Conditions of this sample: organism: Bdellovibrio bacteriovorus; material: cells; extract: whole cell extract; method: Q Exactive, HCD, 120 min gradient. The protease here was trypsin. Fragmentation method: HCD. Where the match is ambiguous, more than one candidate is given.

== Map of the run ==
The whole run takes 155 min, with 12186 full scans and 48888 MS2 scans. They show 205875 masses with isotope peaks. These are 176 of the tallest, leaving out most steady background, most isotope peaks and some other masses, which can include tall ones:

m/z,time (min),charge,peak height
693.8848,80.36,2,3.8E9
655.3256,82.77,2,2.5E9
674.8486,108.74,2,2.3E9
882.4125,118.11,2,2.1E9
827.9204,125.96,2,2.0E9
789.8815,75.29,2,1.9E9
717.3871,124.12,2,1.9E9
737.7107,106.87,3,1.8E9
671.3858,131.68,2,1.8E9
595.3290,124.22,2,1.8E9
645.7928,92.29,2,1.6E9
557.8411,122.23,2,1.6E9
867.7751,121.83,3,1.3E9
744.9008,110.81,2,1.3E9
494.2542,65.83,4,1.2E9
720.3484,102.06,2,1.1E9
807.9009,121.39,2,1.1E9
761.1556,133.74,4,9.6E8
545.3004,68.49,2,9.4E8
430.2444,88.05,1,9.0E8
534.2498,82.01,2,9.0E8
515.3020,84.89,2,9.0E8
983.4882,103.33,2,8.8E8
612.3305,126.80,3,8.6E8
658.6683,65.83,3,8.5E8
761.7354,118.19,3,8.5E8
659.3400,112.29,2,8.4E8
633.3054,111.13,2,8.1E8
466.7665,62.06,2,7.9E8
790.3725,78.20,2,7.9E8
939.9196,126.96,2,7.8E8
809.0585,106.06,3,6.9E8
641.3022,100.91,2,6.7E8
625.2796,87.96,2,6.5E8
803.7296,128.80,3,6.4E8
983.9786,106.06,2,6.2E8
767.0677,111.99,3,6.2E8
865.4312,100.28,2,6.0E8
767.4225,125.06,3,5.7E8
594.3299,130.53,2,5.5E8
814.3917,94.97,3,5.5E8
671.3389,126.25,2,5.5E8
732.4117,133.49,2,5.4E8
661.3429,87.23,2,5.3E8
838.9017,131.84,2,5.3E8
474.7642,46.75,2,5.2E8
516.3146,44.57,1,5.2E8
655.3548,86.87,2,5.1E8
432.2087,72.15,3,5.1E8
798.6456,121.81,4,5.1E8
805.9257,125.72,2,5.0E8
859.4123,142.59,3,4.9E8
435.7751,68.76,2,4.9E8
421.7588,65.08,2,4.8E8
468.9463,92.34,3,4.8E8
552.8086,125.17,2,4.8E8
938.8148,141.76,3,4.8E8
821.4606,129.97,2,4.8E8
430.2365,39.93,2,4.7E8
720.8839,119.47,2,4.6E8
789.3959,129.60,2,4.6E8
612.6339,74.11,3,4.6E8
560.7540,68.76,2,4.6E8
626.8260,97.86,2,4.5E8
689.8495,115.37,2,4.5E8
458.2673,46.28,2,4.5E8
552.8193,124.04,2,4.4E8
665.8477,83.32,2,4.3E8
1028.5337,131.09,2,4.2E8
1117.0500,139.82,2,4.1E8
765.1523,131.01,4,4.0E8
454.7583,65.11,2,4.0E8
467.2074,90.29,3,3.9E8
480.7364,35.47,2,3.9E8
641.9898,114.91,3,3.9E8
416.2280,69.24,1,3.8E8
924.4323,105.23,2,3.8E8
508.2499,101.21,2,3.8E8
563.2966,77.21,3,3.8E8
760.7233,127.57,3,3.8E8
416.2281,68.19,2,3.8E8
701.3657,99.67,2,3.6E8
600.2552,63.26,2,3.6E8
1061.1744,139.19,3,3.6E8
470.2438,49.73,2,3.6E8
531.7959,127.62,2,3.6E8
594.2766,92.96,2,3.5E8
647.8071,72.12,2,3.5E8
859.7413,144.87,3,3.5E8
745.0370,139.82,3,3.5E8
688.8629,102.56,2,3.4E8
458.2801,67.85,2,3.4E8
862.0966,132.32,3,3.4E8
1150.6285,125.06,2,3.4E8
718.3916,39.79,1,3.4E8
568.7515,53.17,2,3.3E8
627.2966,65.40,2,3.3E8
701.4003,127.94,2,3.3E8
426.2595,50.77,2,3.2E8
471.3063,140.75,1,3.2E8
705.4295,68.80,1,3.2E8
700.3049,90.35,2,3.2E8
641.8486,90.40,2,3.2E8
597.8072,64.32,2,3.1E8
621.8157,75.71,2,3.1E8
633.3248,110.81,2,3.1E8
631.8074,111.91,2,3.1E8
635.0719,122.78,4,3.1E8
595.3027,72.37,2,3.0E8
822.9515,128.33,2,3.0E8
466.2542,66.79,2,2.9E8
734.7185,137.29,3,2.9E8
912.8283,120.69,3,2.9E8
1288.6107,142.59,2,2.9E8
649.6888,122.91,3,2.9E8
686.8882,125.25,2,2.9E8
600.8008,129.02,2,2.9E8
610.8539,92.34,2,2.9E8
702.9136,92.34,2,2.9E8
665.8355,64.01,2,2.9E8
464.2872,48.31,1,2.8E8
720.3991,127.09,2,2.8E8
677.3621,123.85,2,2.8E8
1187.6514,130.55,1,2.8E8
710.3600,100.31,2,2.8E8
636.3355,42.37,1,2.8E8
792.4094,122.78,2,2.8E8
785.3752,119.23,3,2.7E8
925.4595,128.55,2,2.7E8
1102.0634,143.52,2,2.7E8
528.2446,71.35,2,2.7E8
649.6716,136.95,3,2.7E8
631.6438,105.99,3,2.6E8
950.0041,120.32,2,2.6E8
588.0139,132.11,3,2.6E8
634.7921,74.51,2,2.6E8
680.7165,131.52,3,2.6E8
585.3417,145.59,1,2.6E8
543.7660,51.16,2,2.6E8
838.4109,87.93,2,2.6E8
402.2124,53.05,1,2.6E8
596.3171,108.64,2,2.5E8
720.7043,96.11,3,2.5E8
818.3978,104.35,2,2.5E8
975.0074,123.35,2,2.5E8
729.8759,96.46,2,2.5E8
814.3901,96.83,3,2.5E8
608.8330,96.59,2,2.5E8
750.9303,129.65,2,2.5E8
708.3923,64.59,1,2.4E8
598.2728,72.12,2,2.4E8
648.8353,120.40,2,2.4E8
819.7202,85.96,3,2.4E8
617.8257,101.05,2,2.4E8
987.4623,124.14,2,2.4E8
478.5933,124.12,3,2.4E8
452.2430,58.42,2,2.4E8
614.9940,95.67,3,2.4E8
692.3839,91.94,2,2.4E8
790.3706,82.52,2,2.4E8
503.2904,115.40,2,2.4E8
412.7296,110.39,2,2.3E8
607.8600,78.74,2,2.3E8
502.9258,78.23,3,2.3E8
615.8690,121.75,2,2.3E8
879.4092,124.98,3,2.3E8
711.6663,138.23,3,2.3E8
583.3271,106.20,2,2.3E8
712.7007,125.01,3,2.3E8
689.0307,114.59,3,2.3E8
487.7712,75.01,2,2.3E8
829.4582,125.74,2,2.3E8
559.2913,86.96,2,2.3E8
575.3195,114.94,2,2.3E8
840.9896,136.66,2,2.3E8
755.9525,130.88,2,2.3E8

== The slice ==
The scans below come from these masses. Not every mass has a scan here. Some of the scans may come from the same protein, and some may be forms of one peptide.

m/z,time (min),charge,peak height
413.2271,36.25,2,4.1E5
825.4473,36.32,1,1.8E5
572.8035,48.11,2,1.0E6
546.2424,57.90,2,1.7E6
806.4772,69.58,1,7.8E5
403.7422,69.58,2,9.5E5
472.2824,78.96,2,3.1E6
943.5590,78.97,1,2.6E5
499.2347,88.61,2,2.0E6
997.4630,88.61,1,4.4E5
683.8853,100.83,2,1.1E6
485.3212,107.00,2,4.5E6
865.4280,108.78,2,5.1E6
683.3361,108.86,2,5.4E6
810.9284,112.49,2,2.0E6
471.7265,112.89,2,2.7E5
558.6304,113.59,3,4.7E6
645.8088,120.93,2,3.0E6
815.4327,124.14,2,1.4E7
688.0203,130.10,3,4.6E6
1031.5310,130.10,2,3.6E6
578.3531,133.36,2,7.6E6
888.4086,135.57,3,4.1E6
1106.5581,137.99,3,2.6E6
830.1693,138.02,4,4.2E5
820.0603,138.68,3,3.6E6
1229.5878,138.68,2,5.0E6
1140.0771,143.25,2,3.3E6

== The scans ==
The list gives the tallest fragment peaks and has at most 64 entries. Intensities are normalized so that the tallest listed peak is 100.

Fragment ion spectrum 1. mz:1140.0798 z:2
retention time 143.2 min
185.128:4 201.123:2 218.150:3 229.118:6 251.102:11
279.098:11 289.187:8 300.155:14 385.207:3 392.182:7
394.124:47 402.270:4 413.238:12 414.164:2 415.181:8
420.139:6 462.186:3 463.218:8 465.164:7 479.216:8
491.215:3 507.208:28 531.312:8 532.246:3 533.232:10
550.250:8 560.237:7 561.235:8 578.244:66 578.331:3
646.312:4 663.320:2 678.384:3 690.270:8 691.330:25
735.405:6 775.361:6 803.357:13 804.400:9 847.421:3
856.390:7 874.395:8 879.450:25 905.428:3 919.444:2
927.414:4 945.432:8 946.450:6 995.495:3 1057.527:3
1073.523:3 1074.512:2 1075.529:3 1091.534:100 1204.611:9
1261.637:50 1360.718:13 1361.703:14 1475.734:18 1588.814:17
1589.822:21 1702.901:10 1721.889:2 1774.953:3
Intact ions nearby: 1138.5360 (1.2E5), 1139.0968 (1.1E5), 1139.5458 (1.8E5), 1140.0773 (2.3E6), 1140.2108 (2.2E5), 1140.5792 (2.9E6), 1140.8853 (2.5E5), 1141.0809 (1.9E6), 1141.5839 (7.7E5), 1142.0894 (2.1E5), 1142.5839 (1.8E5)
Top hit: DYDLAILDVGLPDGSGFELAAK
Match confidence: 99%
Protein: Conserved Two-component response regulator (Bd3451, Q6MHT7)
Matched peaks:
185.13	int LA
201.12	y2-NH3
218.15	y2
229.12	int DL
251.10	a2
279.10	b2
289.19	y3
300.16	int DLA
385.21	int LDVG
392.18	int YDL
394.12	b3
402.27	y4
413.24	int DLAI
414.16	int PDGSG
463.22	int YDLA
479.22	a4
507.21	b4
531.31	y5
550.25	a5
560.24	b5-H2O
578.24	b5
678.38	y6
691.33	b6
735.41	y7
804.40	b7
879.45	y9
919.44	b8
1057.53	b10-H2O
1073.52	y11-H2O
1074.51	y11-NH3
1075.53	b10
1091.53	y11
1204.61	y12
1261.64	y13
1360.72	y14
1475.73	y15
1588.81	y16
1589.82	y16 M+1

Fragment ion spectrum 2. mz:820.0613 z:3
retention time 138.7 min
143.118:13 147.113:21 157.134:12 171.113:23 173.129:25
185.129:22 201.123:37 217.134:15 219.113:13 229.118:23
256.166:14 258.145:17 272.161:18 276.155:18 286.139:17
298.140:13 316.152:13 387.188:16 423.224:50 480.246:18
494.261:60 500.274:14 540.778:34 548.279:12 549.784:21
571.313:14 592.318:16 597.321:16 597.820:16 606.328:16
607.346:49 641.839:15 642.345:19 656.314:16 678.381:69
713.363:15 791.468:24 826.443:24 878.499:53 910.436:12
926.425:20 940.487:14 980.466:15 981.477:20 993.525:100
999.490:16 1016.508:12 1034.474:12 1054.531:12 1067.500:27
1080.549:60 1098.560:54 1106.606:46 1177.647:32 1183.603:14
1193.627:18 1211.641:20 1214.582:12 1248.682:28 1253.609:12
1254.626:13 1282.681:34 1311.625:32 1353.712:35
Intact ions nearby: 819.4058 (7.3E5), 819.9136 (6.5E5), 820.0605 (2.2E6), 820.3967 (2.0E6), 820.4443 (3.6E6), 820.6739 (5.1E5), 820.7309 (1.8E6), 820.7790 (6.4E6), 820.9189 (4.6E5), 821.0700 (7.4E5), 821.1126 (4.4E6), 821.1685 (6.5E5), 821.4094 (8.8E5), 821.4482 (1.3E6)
Top hit: SLAFELEEDLPFSSDNAIFDAK
Match confidence: 70%
Close rivals: SLAFELEEDLPFSSENAVFDAK (confidence 20%)
More than one peptide fits the precursor and some of the fragments.
Protein: Putative type 4 fimbrial biogenesis protein PilM (pilM, Q6MMP1), if the peptide is right
Matched peaks (first sequence):
147.11	y1
173.13	a2
201.12	b2
272.16	b3
316.15	y3-NH3
480.25	y4
548.28	b5
656.31	y12²⁺
980.47	y9
1034.47	b9
1067.50	y10
1214.58	y11
1311.63	y12

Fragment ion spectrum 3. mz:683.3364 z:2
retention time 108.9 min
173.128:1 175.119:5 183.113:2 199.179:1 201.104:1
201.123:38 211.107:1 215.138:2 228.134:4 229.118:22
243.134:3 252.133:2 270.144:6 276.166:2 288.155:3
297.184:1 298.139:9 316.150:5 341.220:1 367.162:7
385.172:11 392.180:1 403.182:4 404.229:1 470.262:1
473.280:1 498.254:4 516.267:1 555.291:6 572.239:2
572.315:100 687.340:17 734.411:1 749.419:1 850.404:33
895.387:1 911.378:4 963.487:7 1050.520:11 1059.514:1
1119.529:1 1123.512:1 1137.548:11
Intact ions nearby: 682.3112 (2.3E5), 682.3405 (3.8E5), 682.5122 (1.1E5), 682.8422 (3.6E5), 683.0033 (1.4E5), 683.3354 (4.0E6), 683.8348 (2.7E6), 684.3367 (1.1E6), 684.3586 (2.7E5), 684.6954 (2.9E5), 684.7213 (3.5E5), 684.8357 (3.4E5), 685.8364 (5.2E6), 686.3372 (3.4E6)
Top hit: DLSSLYDPAQTR
Match confidence: 99%
Protein: Putative type 4 fimbrial biogenesis protein PilM (pilM, Q6MMP1)
Matched peaks:
175.12	y1
201.12	a2
211.11	b2-H2O
229.12	b2
276.17	y2
288.16	a3
298.14	b3-H2O
316.15	b3
385.17	b4-H2O
392.18	int LYD
403.18	b4
404.23	y3
498.25	b5-H2O
516.27	b5
555.29	y5-NH3
572.32	y5
687.34	y6
850.40	y7
963.49	y8
1050.52	y9
1137.55	y10

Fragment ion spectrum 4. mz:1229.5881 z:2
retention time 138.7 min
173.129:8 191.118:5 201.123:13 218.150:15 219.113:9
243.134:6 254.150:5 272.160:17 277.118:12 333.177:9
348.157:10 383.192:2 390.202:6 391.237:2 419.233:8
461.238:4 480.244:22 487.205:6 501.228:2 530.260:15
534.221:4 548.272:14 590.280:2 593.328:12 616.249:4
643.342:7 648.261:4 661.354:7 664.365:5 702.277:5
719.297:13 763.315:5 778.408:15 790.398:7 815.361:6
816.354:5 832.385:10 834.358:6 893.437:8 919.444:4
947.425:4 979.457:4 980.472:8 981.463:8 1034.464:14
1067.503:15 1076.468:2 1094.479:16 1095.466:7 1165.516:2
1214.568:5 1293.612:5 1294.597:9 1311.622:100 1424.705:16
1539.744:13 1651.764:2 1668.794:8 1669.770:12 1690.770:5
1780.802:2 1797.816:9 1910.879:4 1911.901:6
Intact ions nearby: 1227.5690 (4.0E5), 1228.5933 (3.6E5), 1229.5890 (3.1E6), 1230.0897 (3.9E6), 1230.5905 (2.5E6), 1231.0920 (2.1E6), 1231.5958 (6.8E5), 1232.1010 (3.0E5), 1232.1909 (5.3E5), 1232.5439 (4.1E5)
Top hit: SLAFELEEDLPFSSDNAIFDAK
Match confidence: 99%
Protein: Putative type 4 fimbrial biogenesis protein PilM (pilM, Q6MMP1)
Matched peaks:
173.13	a2
191.12	int AF-CO
201.12	b2
218.15	y2
219.11	int AF
243.13	int EL
254.15	b3-H2O
272.16	b3
277.12	int FE
333.18	y3
348.16	int AFE
390.20	int FEL
391.24	a4
419.23	b4
461.24	int LAFE
480.24	y4
487.21	int LEED
530.26	b5-H2O
534.22	int PFSSD
548.27	b5
593.33	y5
643.34	b6-H2O
648.26	int PFSSDN
661.35	b6
664.37	y6
778.41	y7
790.40	b7
893.44	y8
919.44	b8
980.47	y9
1034.46	b9
1067.50	y10
1214.57	y11
1293.61	y12-H2O
1294.60	y12-NH3
1311.62	y12
1424.71	y13
1539.74	y14
1651.76	y15-NH3
1780.80	y16-NH3
1797.82	y16

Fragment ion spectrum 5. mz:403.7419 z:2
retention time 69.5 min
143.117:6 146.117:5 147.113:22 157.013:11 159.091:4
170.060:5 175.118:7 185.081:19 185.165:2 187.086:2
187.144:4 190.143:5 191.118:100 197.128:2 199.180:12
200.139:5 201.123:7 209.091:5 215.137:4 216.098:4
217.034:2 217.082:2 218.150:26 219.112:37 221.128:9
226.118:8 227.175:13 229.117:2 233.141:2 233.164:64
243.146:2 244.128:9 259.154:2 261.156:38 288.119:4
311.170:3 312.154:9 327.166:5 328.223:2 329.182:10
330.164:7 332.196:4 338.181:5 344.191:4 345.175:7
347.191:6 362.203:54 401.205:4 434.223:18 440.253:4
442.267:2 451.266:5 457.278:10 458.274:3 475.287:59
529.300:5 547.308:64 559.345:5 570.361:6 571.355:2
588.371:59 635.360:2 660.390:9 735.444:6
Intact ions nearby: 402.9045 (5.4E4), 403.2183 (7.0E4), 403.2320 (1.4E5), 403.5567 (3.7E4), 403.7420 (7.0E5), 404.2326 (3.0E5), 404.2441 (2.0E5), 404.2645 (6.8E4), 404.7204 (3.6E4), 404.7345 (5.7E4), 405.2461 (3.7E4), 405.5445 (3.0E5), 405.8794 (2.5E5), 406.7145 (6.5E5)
Top hit: AFILTNK
Match confidence: 99%
Protein: Putative type 4 fimbrial biogenesis protein PilM (pilM, Q6MMP1)
Matched peaks:
147.11	y1
187.14	int LT-CO
191.12	a2
197.13	int LT-H2O
199.18	int IL-CO
215.14	int LT
216.10	int TN
219.11	b2
227.18	int IL
243.15	y2-H2O
244.13	y2-NH3
261.16	y2
311.17	int LTN-H2O
328.22	int ILT
329.18	int LTN
332.20	b3
344.19	y3-H2O
345.18	y3-NH3
362.20	y3
442.27	int ILTN
457.28	y4-H2O
475.29	y4
570.36	y5-H2O
588.37	y5
735.44	y6

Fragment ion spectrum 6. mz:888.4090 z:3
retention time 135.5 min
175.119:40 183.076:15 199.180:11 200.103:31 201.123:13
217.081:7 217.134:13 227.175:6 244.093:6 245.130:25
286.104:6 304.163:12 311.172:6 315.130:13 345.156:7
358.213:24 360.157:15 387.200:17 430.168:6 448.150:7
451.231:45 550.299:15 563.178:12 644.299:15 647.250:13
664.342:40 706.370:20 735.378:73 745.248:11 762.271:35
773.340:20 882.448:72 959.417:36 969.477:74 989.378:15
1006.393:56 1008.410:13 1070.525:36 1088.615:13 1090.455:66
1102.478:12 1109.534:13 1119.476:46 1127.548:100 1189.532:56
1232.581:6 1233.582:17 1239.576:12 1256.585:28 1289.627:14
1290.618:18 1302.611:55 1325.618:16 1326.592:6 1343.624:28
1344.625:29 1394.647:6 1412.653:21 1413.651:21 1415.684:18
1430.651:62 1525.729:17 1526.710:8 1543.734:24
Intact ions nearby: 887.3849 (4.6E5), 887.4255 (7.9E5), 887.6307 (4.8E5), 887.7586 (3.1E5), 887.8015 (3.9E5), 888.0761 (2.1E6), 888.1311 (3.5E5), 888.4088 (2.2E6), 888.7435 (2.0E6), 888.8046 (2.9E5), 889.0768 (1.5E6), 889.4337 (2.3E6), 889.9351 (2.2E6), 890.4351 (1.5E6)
Top hit: AQDSNMDPFIISSEGTSFANVFER as its M+1 isotope
Match confidence: 99%
Protein: Putative type 4 fimbrial biogenesis protein PilM (pilM, Q6MMP1)
Matched peaks:
175.12	y1
183.08	b2-NH3
199.18	int II-CO
200.10	b2
201.12	int IS
217.08	int SE
217.13	int PF-CO
227.18	int II
244.09	int QD
245.13	int PF
304.16	y2
315.13	b3
358.21	int PFI
360.16	int DPF
448.15	int DSNM
451.23	y3
550.30	y4
647.25	b6
664.34	y5
735.38	y6
745.25	b7-NH3
762.27	b7
882.45	y7
969.48	y8
1006.39	b9
1070.53	y9
1109.53	y10-H2O
1119.48	b10
1127.55	y10
1256.59	y11
1325.62	y12-H2O
1326.59	y12-NH3
1343.62	y12
1344.63	y12 M+1
1412.65	y13-H2O
1413.65	y13-H2O M+1
1430.65	y13
1525.73	y14-H2O
1526.71	y14-NH3
1543.73	y14

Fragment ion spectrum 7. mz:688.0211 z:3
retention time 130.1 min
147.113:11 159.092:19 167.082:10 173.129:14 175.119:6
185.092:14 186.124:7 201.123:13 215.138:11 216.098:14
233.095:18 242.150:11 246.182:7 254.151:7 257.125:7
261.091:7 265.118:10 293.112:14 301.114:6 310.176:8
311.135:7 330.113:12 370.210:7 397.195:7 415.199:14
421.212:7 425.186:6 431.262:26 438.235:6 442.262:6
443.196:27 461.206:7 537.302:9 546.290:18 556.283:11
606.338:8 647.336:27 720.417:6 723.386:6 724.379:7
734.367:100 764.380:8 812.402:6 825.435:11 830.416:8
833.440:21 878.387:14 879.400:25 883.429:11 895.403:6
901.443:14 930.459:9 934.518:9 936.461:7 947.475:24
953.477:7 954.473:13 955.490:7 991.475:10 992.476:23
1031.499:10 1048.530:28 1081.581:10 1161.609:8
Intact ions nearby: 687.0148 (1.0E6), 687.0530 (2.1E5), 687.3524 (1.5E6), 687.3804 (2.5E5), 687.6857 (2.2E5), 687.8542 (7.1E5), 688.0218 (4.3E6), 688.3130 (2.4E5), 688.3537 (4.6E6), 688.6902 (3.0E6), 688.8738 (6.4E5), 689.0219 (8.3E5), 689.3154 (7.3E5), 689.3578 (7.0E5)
Top hit: EMSLLQQALTNVSTDGQVK
Match confidence: 99%
Protein: Putative type 4 fimbrial biogenesis protein PilM (pilM, Q6MMP1)
Matched peaks:
147.11	y1
173.13	int SL-CO
201.12	int SL
215.14	int LT
216.10	int TN
233.10	a2
242.15	int LQ
246.18	y2
257.13	int QQ
261.09	b2
301.11	int DGQ
330.11	b3-H2O
370.21	int LQQ
431.26	y4
443.20	b4-H2O
461.21	b4
546.29	y5
556.28	b5-H2O
647.34	y6
734.37	y7
812.40	b7-H2O
830.42	b7
833.44	y8
883.43	b8-H2O
901.44	b8
930.46	y9-NH3
947.48	y9
1031.50	y10-NH3
1048.53	y10
1161.61	y11

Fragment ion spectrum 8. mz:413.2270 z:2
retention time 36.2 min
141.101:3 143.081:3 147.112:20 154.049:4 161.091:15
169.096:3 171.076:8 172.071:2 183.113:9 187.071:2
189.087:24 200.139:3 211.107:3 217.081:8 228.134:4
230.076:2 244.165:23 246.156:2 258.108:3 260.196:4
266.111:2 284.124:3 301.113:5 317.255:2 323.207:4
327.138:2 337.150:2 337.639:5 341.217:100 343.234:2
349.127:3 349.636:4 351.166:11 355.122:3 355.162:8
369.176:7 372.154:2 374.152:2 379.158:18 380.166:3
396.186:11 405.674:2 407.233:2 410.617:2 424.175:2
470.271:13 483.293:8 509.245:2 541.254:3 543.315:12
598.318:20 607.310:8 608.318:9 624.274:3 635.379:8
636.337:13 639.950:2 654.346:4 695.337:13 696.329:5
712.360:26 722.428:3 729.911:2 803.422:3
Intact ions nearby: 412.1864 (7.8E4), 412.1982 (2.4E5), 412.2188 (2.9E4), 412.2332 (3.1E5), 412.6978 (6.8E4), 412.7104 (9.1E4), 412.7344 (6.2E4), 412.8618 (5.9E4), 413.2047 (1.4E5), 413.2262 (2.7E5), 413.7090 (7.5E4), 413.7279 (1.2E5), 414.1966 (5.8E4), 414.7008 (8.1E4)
Top hit: INDAAPPK
Match confidence: 99%
Protein: Putative type 4 fimbrial biogenesis protein PilM (pilM, Q6MMP1)
Matched peaks:
141.10	int AP-CO
143.08	int AA
147.11	y1
169.10	int AP
187.07	int DA
200.14	a2
211.11	b2-NH3
228.13	b2
230.08	int ND
244.17	y2
258.11	int DAA
301.11	int NDA
323.21	y3-H2O
341.22	y3
355.16	int DAAP
396.19	b4-H2O
483.29	y5
598.32	y6
695.34	y7-NH3
712.36	y7

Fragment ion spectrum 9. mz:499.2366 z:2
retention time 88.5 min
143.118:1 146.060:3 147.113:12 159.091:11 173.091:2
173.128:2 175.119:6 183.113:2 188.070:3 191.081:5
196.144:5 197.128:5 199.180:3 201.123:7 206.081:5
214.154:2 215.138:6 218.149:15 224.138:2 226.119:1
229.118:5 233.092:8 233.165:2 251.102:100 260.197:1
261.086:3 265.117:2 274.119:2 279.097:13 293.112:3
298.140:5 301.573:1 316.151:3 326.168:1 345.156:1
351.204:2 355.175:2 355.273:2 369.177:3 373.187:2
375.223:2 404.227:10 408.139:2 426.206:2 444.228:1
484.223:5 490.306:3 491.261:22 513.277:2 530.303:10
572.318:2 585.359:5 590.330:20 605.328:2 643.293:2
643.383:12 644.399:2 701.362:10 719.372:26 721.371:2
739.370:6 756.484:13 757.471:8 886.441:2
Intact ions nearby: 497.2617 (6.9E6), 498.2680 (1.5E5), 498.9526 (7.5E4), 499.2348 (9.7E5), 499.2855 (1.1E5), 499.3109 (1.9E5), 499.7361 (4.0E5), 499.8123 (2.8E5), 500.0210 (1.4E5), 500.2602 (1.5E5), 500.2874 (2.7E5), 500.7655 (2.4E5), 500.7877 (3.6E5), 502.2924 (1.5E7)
Top hit: DYEVSWAK
Match confidence: 99%
Protein: Conserved Two-component response regulator (Bd3451, Q6MHT7)
Matched peaks:
147.11	y1
159.09	imm. W
201.12	y2-NH3
218.15	y2
229.12	int EV
251.10	a2
261.09	b2-H2O
265.12	int YE-CO
274.12	int SW
279.10	b2
293.11	int YE
298.14	int EVS-H2O
316.15	int EVS
345.16	int SWA
355.18	int VSW-H2O
373.19	int VSW
404.23	y3
408.14	b3
491.26	y4
572.32	y5-H2O
590.33	y5
701.36	y6-H2O
719.37	y6

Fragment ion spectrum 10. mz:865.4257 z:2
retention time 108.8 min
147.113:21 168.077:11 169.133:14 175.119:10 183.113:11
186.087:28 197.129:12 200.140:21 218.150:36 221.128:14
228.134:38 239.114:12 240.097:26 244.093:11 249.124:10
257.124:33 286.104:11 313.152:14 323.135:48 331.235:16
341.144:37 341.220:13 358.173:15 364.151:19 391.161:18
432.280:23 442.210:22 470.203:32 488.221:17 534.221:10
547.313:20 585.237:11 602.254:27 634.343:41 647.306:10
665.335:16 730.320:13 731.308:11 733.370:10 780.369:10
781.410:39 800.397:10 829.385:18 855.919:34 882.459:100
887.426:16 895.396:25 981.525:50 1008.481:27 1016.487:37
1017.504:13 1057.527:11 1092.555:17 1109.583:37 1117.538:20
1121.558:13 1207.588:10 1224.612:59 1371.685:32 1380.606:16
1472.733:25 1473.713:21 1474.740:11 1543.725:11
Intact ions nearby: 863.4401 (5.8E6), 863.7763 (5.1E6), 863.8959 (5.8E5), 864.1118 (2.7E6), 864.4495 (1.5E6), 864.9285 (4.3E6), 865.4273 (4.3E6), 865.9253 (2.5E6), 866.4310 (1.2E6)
Top hit: QGATFDQVTFSDTIAK as its M+1 isotope
Match confidence: 99%
Protein: Putative type 4 fimbrial biogenesis protein PilM (pilM, Q6MMP1)
Matched peaks:
147.11	y1
168.08	b2-H2O
186.09	b2
200.14	y2-H2O
218.15	y2
221.13	int TF-CO
228.13	int QV
239.11	b3-H2O
240.10	b3-NH3
244.09	int DQ
249.12	int TF
257.12	b3
331.24	y3
341.14	b4-NH3
358.17	b4
364.15	int TFD
391.16	int FDQ
432.28	y4
547.31	y5
602.25	b6-H2O
634.34	y6
730.32	b7-H2O
731.31	b7-NH3
781.41	y7
829.39	b8-H2O
855.92	p-H2O²⁺
882.46	y8
981.53	y9
1092.56	y10-NH3
1109.58	y10
1207.59	y11-NH3
1224.61	y11
1371.69	y12
1380.61	b13-H2O
1472.73	y13

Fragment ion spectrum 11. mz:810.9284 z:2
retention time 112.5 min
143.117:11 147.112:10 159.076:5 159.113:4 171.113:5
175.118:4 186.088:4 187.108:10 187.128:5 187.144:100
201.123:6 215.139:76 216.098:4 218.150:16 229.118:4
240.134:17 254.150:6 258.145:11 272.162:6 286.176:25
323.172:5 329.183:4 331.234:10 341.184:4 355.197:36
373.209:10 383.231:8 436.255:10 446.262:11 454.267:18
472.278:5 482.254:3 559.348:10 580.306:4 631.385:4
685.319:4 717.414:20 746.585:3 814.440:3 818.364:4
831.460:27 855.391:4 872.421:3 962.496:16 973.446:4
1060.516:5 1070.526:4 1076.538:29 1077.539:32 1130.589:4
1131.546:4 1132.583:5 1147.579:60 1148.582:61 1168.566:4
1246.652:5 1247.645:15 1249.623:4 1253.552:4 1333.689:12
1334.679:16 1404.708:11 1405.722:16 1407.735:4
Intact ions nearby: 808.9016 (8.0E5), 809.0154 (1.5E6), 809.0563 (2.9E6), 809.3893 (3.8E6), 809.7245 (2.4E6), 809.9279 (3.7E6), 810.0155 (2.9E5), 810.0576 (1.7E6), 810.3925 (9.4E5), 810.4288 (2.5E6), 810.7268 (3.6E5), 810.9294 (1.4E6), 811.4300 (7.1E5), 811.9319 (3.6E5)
Top hit: TLASVANMNSALDIAK as its M+2 isotope
Match confidence: 99%
Protein: Putative type 4 fimbrial biogenesis protein PilM (pilM, Q6MMP1)
Matched peaks:
143.12	int VA-CO
147.11	y1
159.08	int AS
159.11	int SV-CO
171.11	int VA
186.09	int AN
187.11	int SV
187.14	a2
201.12	y2-NH3
215.14	b2
218.15	y2
229.12	int LD
240.13	int ASV-H2O
254.15	int LAS-H2O
258.15	int ASV
272.16	int LAS
286.18	b3
329.18	int ASVA
331.23	y3
355.20	b4-H2O
373.21	b4
446.26	y4
454.27	b5-H2O
472.28	b5
559.35	y5
717.41	y7
814.44	y8-NH3
831.46	y8
962.50	y9
1060.52	b11
1076.54	y10
1077.54	y10 M+1
1147.58	y11
1148.58	y11 M+1
1246.65	y12
1247.65	y12 M+1
1333.69	y13
1404.71	y14
1405.72	y14 M+1

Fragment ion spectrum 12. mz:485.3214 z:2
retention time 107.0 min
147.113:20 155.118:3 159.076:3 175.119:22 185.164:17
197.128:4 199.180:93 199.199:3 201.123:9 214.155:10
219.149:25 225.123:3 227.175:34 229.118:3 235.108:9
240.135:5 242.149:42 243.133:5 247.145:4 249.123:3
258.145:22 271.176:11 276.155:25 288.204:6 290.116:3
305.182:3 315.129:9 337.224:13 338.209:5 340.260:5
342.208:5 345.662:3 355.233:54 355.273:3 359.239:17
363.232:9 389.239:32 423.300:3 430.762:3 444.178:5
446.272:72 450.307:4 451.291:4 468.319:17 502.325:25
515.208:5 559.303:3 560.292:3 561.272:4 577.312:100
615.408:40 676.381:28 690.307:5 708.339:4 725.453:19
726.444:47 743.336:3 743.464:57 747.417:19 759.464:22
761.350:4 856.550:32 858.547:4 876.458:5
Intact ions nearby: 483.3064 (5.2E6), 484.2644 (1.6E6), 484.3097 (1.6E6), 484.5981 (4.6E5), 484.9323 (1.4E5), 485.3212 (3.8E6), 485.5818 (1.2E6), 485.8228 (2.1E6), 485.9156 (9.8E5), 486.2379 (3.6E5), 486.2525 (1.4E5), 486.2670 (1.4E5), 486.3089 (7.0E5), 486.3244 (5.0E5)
Top hit: ILQLLIEK
Match confidence: 99%
Protein: Conserved Two-component response regulator (Bd3451, Q6MHT7)
Matched peaks:
147.11	y1
199.18	a2
214.16	int LQ-CO
225.12	int IE-H2O
227.18	b2
242.15	int LQ
243.13	int IE
258.15	y2-H2O
276.16	y2
337.22	b3-H2O
338.21	b3-NH3
340.26	int LLI
355.23	b3
363.23	y6-H2O²⁺
389.24	y3
450.31	b4-H2O
451.29	b4-NH3
468.32	b4
502.33	y4
615.41	y5
725.45	y6-H2O
726.44	y6-NH3
743.46	y6
856.55	y7
Probable second peptide in the scan: FVSSGTEAVMSALR [z=3] - y1 175.12, b2 247.15, y2 288.20, y3 359.24, y4 446.27, y5 577.31, y6 676.38, y7 747.42, y8 876.46

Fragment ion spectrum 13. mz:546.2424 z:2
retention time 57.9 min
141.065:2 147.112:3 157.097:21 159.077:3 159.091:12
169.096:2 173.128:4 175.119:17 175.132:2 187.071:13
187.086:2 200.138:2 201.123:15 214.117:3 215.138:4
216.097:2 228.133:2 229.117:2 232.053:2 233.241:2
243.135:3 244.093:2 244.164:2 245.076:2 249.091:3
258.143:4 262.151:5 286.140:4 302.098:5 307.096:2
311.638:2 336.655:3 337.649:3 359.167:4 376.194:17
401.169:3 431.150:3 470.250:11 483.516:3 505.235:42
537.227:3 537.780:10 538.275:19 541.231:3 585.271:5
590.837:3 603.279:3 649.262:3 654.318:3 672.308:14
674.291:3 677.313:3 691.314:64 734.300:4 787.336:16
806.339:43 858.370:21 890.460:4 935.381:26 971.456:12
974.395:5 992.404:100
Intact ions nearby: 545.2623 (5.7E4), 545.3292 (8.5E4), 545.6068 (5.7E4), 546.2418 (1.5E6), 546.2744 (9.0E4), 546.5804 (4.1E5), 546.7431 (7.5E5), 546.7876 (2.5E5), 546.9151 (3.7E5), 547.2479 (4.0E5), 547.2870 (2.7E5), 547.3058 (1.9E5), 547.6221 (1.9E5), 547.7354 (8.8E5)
Top hit: VGEDWENSR
Match confidence: 99%
Protein: Transcriptional regulator, MerR family (merR, Q6MPC6)
Matched peaks:
157.10	b2
159.08	int GE-CO
159.09	imm. W
175.12	y1
187.07	int GE
216.10	int EN-CO
244.09	int EN
245.08	int ED
258.14	a3
262.15	y2
286.14	b3
302.10	int GED
337.65	y5-NH3²⁺
359.17	y3-NH3
376.19	y3
401.17	b4
505.24	y4
537.23	p-H2O²⁺
674.29	y5-NH3
691.31	y5
806.34	y6
935.38	y7
974.40	y8-H2O
992.40	y8

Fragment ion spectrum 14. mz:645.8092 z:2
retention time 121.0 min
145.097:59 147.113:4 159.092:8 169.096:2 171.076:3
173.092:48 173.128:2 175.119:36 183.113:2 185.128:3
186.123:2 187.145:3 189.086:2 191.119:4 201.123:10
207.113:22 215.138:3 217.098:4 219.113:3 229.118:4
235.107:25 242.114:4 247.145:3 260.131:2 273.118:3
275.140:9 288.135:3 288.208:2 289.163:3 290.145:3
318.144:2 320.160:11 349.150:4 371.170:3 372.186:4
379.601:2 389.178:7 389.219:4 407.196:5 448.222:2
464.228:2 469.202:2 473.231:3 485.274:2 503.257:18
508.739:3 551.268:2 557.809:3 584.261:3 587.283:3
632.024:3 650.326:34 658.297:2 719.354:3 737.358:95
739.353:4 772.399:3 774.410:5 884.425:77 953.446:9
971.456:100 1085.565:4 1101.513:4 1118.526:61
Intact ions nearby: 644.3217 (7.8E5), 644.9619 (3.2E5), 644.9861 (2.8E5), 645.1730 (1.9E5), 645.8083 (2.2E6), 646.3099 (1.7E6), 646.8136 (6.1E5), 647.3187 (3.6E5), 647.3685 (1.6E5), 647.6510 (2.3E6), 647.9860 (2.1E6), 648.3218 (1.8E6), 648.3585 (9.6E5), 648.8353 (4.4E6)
Top hit: TAFSFSFNVDR
Match confidence: 99%
Protein: Putative type 4 fimbrial biogenesis protein PilM (pilM, Q6MMP1)
Matched peaks:
145.10	a2
173.09	b2
175.12	y1
191.12	int AF-CO
207.11	int FS-CO
217.10	int FS-H2O
219.11	int AF
235.11	int FS
273.12	y2-NH3
290.15	y2
320.16	b3
349.15	int SFN
372.19	y3-NH3
389.18	b4-H2O
407.20	b4
448.22	int SFNV
503.26	y4
650.33	y5
719.35	y6-H2O
737.36	y6
884.43	y7
953.45	y8-H2O
971.46	y8
1118.53	y9

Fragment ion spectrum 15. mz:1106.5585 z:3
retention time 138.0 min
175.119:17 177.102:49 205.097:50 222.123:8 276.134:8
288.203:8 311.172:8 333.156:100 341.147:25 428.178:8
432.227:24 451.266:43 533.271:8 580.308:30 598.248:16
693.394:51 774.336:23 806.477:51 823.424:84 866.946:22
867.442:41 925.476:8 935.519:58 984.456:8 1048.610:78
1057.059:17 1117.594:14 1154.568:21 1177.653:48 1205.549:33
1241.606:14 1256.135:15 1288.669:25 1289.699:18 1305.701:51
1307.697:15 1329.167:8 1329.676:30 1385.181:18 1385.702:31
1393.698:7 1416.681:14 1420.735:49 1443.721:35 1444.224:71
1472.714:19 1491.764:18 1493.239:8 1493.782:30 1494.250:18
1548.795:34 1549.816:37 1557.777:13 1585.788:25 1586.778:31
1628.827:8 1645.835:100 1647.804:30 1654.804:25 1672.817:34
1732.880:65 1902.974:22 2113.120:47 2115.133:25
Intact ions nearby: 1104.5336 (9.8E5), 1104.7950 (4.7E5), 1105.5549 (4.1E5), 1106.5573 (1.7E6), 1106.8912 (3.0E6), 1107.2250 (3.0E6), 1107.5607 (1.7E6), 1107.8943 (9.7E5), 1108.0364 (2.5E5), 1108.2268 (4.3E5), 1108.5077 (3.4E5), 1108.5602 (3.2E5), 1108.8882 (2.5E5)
Top hit: GFQVTQFMEHPLGISPGADQELEILEYLR
Match confidence: 99%
Protein: Putative type 4 fimbrial biogenesis protein PilM (pilM, Q6MMP1)
Matched peaks:
175.12	y1
177.10	a2
205.10	b2
276.13	int FQ
288.20	y2
333.16	b3
341.15	int PGAD
432.23	b4
451.27	y3
533.27	b5
580.31	y4
598.25	int PGADQE
693.39	y5
806.48	y6
823.42	y14²⁺
866.95	y15²⁺
867.44	y15²⁺ M+1
935.52	y7
1048.61	y8
1057.06	y19²⁺
1177.65	y9
1205.55	b10
1288.67	y10-NH3
1305.70	y10
1329.17	y23²⁺
1420.74	y11
1443.72	y25²⁺
1444.22	y25²⁺ M+1
1472.71	b13
1491.76	y12
1493.24	y26²⁺
1548.80	y13
1585.79	b14
1628.83	y14-NH3
1645.84	y14
1654.80	b15-H2O
1672.82	b15
1732.88	y15
1902.97	y17
2113.12	y19

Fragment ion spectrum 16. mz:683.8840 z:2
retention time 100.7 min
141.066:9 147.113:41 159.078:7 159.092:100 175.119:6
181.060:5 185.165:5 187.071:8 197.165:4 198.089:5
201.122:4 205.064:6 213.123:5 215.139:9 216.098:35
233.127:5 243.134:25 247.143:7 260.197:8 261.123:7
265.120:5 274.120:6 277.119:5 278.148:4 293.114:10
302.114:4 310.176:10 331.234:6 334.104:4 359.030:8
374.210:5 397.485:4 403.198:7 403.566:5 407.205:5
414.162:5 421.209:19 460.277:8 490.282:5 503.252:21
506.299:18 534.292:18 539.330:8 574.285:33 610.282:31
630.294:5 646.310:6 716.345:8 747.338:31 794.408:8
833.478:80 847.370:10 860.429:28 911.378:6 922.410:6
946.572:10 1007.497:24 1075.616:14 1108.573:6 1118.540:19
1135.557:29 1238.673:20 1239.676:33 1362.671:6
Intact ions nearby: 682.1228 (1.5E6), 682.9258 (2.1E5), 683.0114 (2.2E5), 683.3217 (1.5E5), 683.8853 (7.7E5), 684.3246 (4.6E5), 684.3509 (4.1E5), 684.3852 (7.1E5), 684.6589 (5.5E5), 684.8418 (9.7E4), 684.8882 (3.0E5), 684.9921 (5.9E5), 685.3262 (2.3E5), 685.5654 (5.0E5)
Top hit: KYEIPYIEAIK
Match confidence: 99%
Protein: Putative type 4 fimbrial biogenesis protein PilM (pilM, Q6MMP1)
Matched peaks:
147.11	y1
260.20	y2
331.23	y3
374.21	int IPY
403.20	b3-H2O
421.21	b3
460.28	y4
503.25	int YEIP
506.30	a4
534.29	b4
574.29	int PYIEA
794.41	b6
833.48	y7
1238.67	y10

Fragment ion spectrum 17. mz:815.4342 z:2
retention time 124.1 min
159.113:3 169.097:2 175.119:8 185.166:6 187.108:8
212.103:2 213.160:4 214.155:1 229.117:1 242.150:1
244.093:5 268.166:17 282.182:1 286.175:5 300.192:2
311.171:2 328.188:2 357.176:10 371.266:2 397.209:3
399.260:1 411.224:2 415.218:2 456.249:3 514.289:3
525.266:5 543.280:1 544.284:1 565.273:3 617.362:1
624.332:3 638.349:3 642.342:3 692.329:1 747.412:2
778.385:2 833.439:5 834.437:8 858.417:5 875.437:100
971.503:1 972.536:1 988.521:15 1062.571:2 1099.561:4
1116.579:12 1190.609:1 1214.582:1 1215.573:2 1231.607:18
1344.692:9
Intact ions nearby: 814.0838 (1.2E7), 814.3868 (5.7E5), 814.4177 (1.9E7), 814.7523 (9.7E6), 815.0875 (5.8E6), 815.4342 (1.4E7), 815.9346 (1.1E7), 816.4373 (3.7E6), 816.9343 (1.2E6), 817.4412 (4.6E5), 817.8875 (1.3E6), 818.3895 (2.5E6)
Top hit: VSVLDQIPNVNFER
Match confidence: 99%
Protein: Putative type 4 fimbrial biogenesis protein PilM (pilM, Q6MMP1)
Matched peaks:
159.11	a2
169.10	b2-H2O
175.12	y1
185.17	int VL-CO
187.11	b2
212.10	int PN
213.16	int VL
214.16	int QI-CO
229.12	int LD
242.15	int QI
244.09	int DQ
268.17	b3-H2O
282.18	int SVL-H2O
286.18	b3
300.19	int SVL
311.17	int PNV
328.19	int VLD
357.18	int LDQ
371.27	a4
399.26	b4
415.22	int SVLD
514.29	b5
565.27	y4
624.33	b6-H2O
642.34	b6
778.39	y6
858.42	y7-NH3
875.44	y7
971.50	y8-NH3
988.52	y8
1099.56	y9-NH3
1116.58	y9
1214.58	y10-NH3
1231.61	y10
1344.69	y11

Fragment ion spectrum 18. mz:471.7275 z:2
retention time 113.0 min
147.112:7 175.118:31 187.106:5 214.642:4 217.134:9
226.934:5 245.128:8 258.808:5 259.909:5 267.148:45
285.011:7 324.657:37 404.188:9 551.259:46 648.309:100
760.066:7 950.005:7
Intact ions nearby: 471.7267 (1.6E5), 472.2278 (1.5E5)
Top hit: FFPFNDR
Match confidence: 98%
Protein: Putative type 4 fimbrial biogenesis protein PilM (pilM, Q6MMP1)
Matched peaks:
175.12	y1
217.13	int FP-CO
245.13	int FP
267.15	a2
324.66	y5²⁺
404.19	y3
551.26	y4
648.31	y5

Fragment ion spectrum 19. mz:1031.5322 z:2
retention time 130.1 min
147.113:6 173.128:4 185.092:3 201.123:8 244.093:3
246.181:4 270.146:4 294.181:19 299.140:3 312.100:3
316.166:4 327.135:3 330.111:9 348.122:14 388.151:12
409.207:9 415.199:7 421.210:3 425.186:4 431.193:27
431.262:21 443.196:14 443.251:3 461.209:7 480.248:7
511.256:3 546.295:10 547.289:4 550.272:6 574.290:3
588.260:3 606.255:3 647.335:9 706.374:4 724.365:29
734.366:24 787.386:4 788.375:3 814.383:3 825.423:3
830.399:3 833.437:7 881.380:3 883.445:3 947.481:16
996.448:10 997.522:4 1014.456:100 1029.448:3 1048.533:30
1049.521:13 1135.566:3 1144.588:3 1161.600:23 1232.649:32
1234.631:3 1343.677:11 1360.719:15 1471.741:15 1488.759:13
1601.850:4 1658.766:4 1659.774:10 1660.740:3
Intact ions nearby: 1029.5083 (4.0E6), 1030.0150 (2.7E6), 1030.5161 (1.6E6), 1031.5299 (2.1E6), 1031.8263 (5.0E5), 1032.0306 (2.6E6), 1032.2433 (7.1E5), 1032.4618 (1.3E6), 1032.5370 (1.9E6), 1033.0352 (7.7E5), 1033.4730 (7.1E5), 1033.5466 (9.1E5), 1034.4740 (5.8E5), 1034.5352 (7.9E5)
Same neutral mass as scan 7, in a different charge state and at about the same time. The peaks in common include that scan's y4, y5, y6, y7, y8, y9, y10 and y11.
Top hit: EMSLLQQALTNVSTDGQVK
Match confidence: 99%
Protein: Putative type 4 fimbrial biogenesis protein PilM (pilM, Q6MMP1)
Matched peaks:
147.11	y1
173.13	int SL-CO
201.12	int SL
246.18	y2
330.11	b3-H2O
348.12	b3
431.26	y4
443.20	b4-H2O
461.21	b4
546.30	y5
574.29	b5
647.34	y6
734.37	y7
830.40	b7
833.44	y8
883.45	b8-H2O
947.48	y9
1048.53	y10
1144.59	y11-NH3
1161.60	y11
1232.65	y12
1343.68	y13-NH3
1360.72	y13
1471.74	y14-NH3
1488.76	y14
1601.85	y15

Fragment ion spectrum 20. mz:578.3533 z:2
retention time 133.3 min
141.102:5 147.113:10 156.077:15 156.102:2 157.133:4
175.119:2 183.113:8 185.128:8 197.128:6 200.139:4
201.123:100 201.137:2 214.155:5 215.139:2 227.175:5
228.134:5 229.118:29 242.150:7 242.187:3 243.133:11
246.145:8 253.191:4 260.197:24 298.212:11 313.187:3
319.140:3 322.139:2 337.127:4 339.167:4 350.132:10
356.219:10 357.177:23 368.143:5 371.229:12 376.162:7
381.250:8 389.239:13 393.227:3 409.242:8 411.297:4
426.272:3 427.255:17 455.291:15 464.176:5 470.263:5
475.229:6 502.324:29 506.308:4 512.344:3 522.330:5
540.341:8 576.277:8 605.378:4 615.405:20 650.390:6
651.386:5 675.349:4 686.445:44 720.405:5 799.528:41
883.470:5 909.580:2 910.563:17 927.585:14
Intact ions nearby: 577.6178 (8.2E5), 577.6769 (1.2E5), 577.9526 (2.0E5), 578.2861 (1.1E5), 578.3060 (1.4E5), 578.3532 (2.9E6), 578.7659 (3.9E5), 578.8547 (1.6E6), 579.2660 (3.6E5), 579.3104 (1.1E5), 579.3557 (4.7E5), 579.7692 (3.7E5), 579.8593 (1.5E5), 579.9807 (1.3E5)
Top hit: DLQLAILELK
Match confidence: 99%
Protein: Putative type 4 fimbrial biogenesis protein PilM (pilM, Q6MMP1)
Matched peaks:
147.11	y1
157.13	int LA-CO
185.13	int LA
201.12	a2
214.16	int LQ-CO
215.14	int LE-CO
227.18	int IL
229.12	b2
242.15	int LQ
242.19	y2-H2O
243.13	int LE
260.20	y2
298.21	int LAI
313.19	int QLA
339.17	b3-H2O
356.22	int ILE
357.18	b3
371.23	y3-H2O
389.24	y3
411.30	int LAIL
426.27	int LQLA
427.26	int AILE
455.29	y8-H2O²⁺
470.26	b4
502.32	y4
615.41	y5
686.45	y6
799.53	y7
909.58	y8-H2O
910.56	y8-NH3
927.59	y8
Probable second peptide in the scan: NIDYDQVYDVLAFR [z=3] - y1 175.12, b2 228.13, y3 393.23, y4 506.31, y5 605.38, y6 720.41, y7 883.47

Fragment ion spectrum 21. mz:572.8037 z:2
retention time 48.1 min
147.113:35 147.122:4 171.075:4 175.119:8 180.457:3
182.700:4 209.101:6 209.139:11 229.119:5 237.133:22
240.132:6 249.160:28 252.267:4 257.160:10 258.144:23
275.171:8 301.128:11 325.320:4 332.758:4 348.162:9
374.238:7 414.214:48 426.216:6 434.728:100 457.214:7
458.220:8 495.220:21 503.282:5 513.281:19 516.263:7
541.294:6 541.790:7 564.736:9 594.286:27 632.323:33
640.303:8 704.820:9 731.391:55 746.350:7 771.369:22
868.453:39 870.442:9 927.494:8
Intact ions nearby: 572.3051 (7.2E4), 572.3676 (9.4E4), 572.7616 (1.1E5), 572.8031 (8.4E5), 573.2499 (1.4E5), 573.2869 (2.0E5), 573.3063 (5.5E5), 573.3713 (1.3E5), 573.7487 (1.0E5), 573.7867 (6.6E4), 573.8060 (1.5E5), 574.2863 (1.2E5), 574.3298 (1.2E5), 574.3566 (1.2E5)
Top hit: LYHVEEVQK
Match confidence: 99%
Protein: Transcriptional regulator, MerR family (merR, Q6MPC6)
Matched peaks:
147.11	y1
209.14	int HV-CO
229.12	int VE
237.13	int HV
249.16	a2
257.16	y2-H2O
258.14	y2-NH3
275.17	y2
301.13	int YH
374.24	y3
414.21	b3
426.22	y7-NH3²⁺
434.73	y7²⁺
495.22	int HVEE
503.28	y4
513.28	b4
516.26	y8²⁺
632.32	y5
731.39	y6
771.37	b6
868.45	y7
870.44	b7

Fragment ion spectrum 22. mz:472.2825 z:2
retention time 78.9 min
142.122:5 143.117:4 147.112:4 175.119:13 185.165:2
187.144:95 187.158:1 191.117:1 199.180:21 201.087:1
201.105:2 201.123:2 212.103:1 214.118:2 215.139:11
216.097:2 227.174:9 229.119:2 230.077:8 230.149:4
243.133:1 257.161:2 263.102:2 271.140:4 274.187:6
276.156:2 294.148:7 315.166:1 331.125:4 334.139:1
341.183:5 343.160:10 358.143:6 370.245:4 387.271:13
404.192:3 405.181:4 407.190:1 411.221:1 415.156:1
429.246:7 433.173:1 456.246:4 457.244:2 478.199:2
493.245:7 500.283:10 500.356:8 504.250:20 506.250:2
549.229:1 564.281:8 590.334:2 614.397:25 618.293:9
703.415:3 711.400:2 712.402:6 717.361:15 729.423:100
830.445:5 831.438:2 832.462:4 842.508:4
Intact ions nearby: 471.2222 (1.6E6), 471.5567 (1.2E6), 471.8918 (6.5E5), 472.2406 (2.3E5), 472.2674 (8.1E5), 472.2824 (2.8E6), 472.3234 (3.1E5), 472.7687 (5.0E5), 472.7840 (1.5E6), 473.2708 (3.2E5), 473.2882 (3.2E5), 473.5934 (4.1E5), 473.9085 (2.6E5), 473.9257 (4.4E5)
Top hit: TIDNIIVR
Match confidence: 99%
Protein: Conserved Two-component response regulator (Bd3451, Q6MHT7)
Matched peaks:
175.12	y1
187.14	a2
201.12	int ID-CO
215.14	b2
229.12	int ID
230.08	int DN
257.16	y2-NH3
274.19	y2
343.16	int IDN
370.25	y3-NH3
387.27	y3
456.25	int IDNI
500.36	y4
614.40	y5
712.40	y6-NH3
729.42	y6
842.51	y7
Probable second peptide in the scan: LLVNPMEK [z=2] - y1 147.11, b2 227.17, y2 276.16, y4 504.25, y5 618.29, y6 717.36, y7 830.45

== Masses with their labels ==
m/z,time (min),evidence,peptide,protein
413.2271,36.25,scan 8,INDAAPPK,pilM
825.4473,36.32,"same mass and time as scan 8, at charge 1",INDAAPPK,pilM
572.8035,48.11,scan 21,LYHVEEVQK,merR
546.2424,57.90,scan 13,VGEDWENSR,merR
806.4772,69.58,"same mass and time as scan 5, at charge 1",AFILTNK,pilM
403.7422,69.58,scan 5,AFILTNK,pilM
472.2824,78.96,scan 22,TIDNIIVR,Conserved Two-component response regulator (Q6MHT7)
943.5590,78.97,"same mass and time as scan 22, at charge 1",TIDNIIVR,Conserved Two-component response regulator (Q6MHT7)
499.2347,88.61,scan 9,DYEVSWAK,Conserved Two-component response regulator (Q6MHT7)
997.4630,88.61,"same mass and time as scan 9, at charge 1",DYEVSWAK,Conserved Two-component response regulator (Q6MHT7)
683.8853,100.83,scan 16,KYEIPYIEAIK,pilM
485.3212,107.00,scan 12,ILQLLIEK,Conserved Two-component response regulator (Q6MHT7)
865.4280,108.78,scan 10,QGATFDQVTFSDTIAK as its M+1 isotope,pilM
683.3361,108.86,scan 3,DLSSLYDPAQTR,pilM
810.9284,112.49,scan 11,TLASVANMNSALDIAK as its M+2 isotope,pilM
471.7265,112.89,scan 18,FFPFNDR,pilM
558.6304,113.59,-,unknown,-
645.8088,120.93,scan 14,TAFSFSFNVDR,pilM
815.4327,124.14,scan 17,VSVLDQIPNVNFER,pilM
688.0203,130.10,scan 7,EMSLLQQALTNVSTDGQVK,pilM
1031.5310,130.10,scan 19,EMSLLQQALTNVSTDGQVK,pilM
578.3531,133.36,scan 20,DLQLAILELK,pilM
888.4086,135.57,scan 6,AQDSNMDPFIISSEGTSFANVFER as its M+1 isotope,pilM
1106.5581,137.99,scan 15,GFQVTQFMEHPLGISPGADQELEILEYLR,pilM
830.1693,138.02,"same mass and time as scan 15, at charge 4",GFQVTQFMEHPLGISPGADQELEILEYLR,pilM
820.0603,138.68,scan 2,SLAFELEEDLPFSSDNAIFDAK (uncertain),"pilM, if the peptide is right"
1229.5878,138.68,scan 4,SLAFELEEDLPFSSDNAIFDAK,pilM
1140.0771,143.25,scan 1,DYDLAILDVGLPDGSGFELAAK,Conserved Two-component response regulator (Q6MHT7)

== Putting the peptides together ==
- Scans 1, 9, 12 and 22: 4 peptides of Conserved Two-component response regulator (Bd3451, Q6MHT7). These scans cover residues 24-31, 45-66, 156-163 and 188-195 of its 224 residues.
- Scans 3, 4, 5, 6, 7, 8, 10, 11, 14, 15, 16, 17, 18, 19 and 20: 14 peptides of Putative type 4 fimbrial biogenesis protein PilM (pilM, Q6MMP1). These scans cover residues 126-166, 182-188, 194-215, 243-266, 332-342, 348-370, 378-387, 424-437, 557-572, 574-581, 609-627 and 640-650 of its 657 residues. Scan 2 may belong here too.
- Scans 13 and 21: 2 peptides of Transcriptional regulator, MerR family (merR, Q6MPC6). These scans cover residues 48-56 and 150-158 of its 309 residues.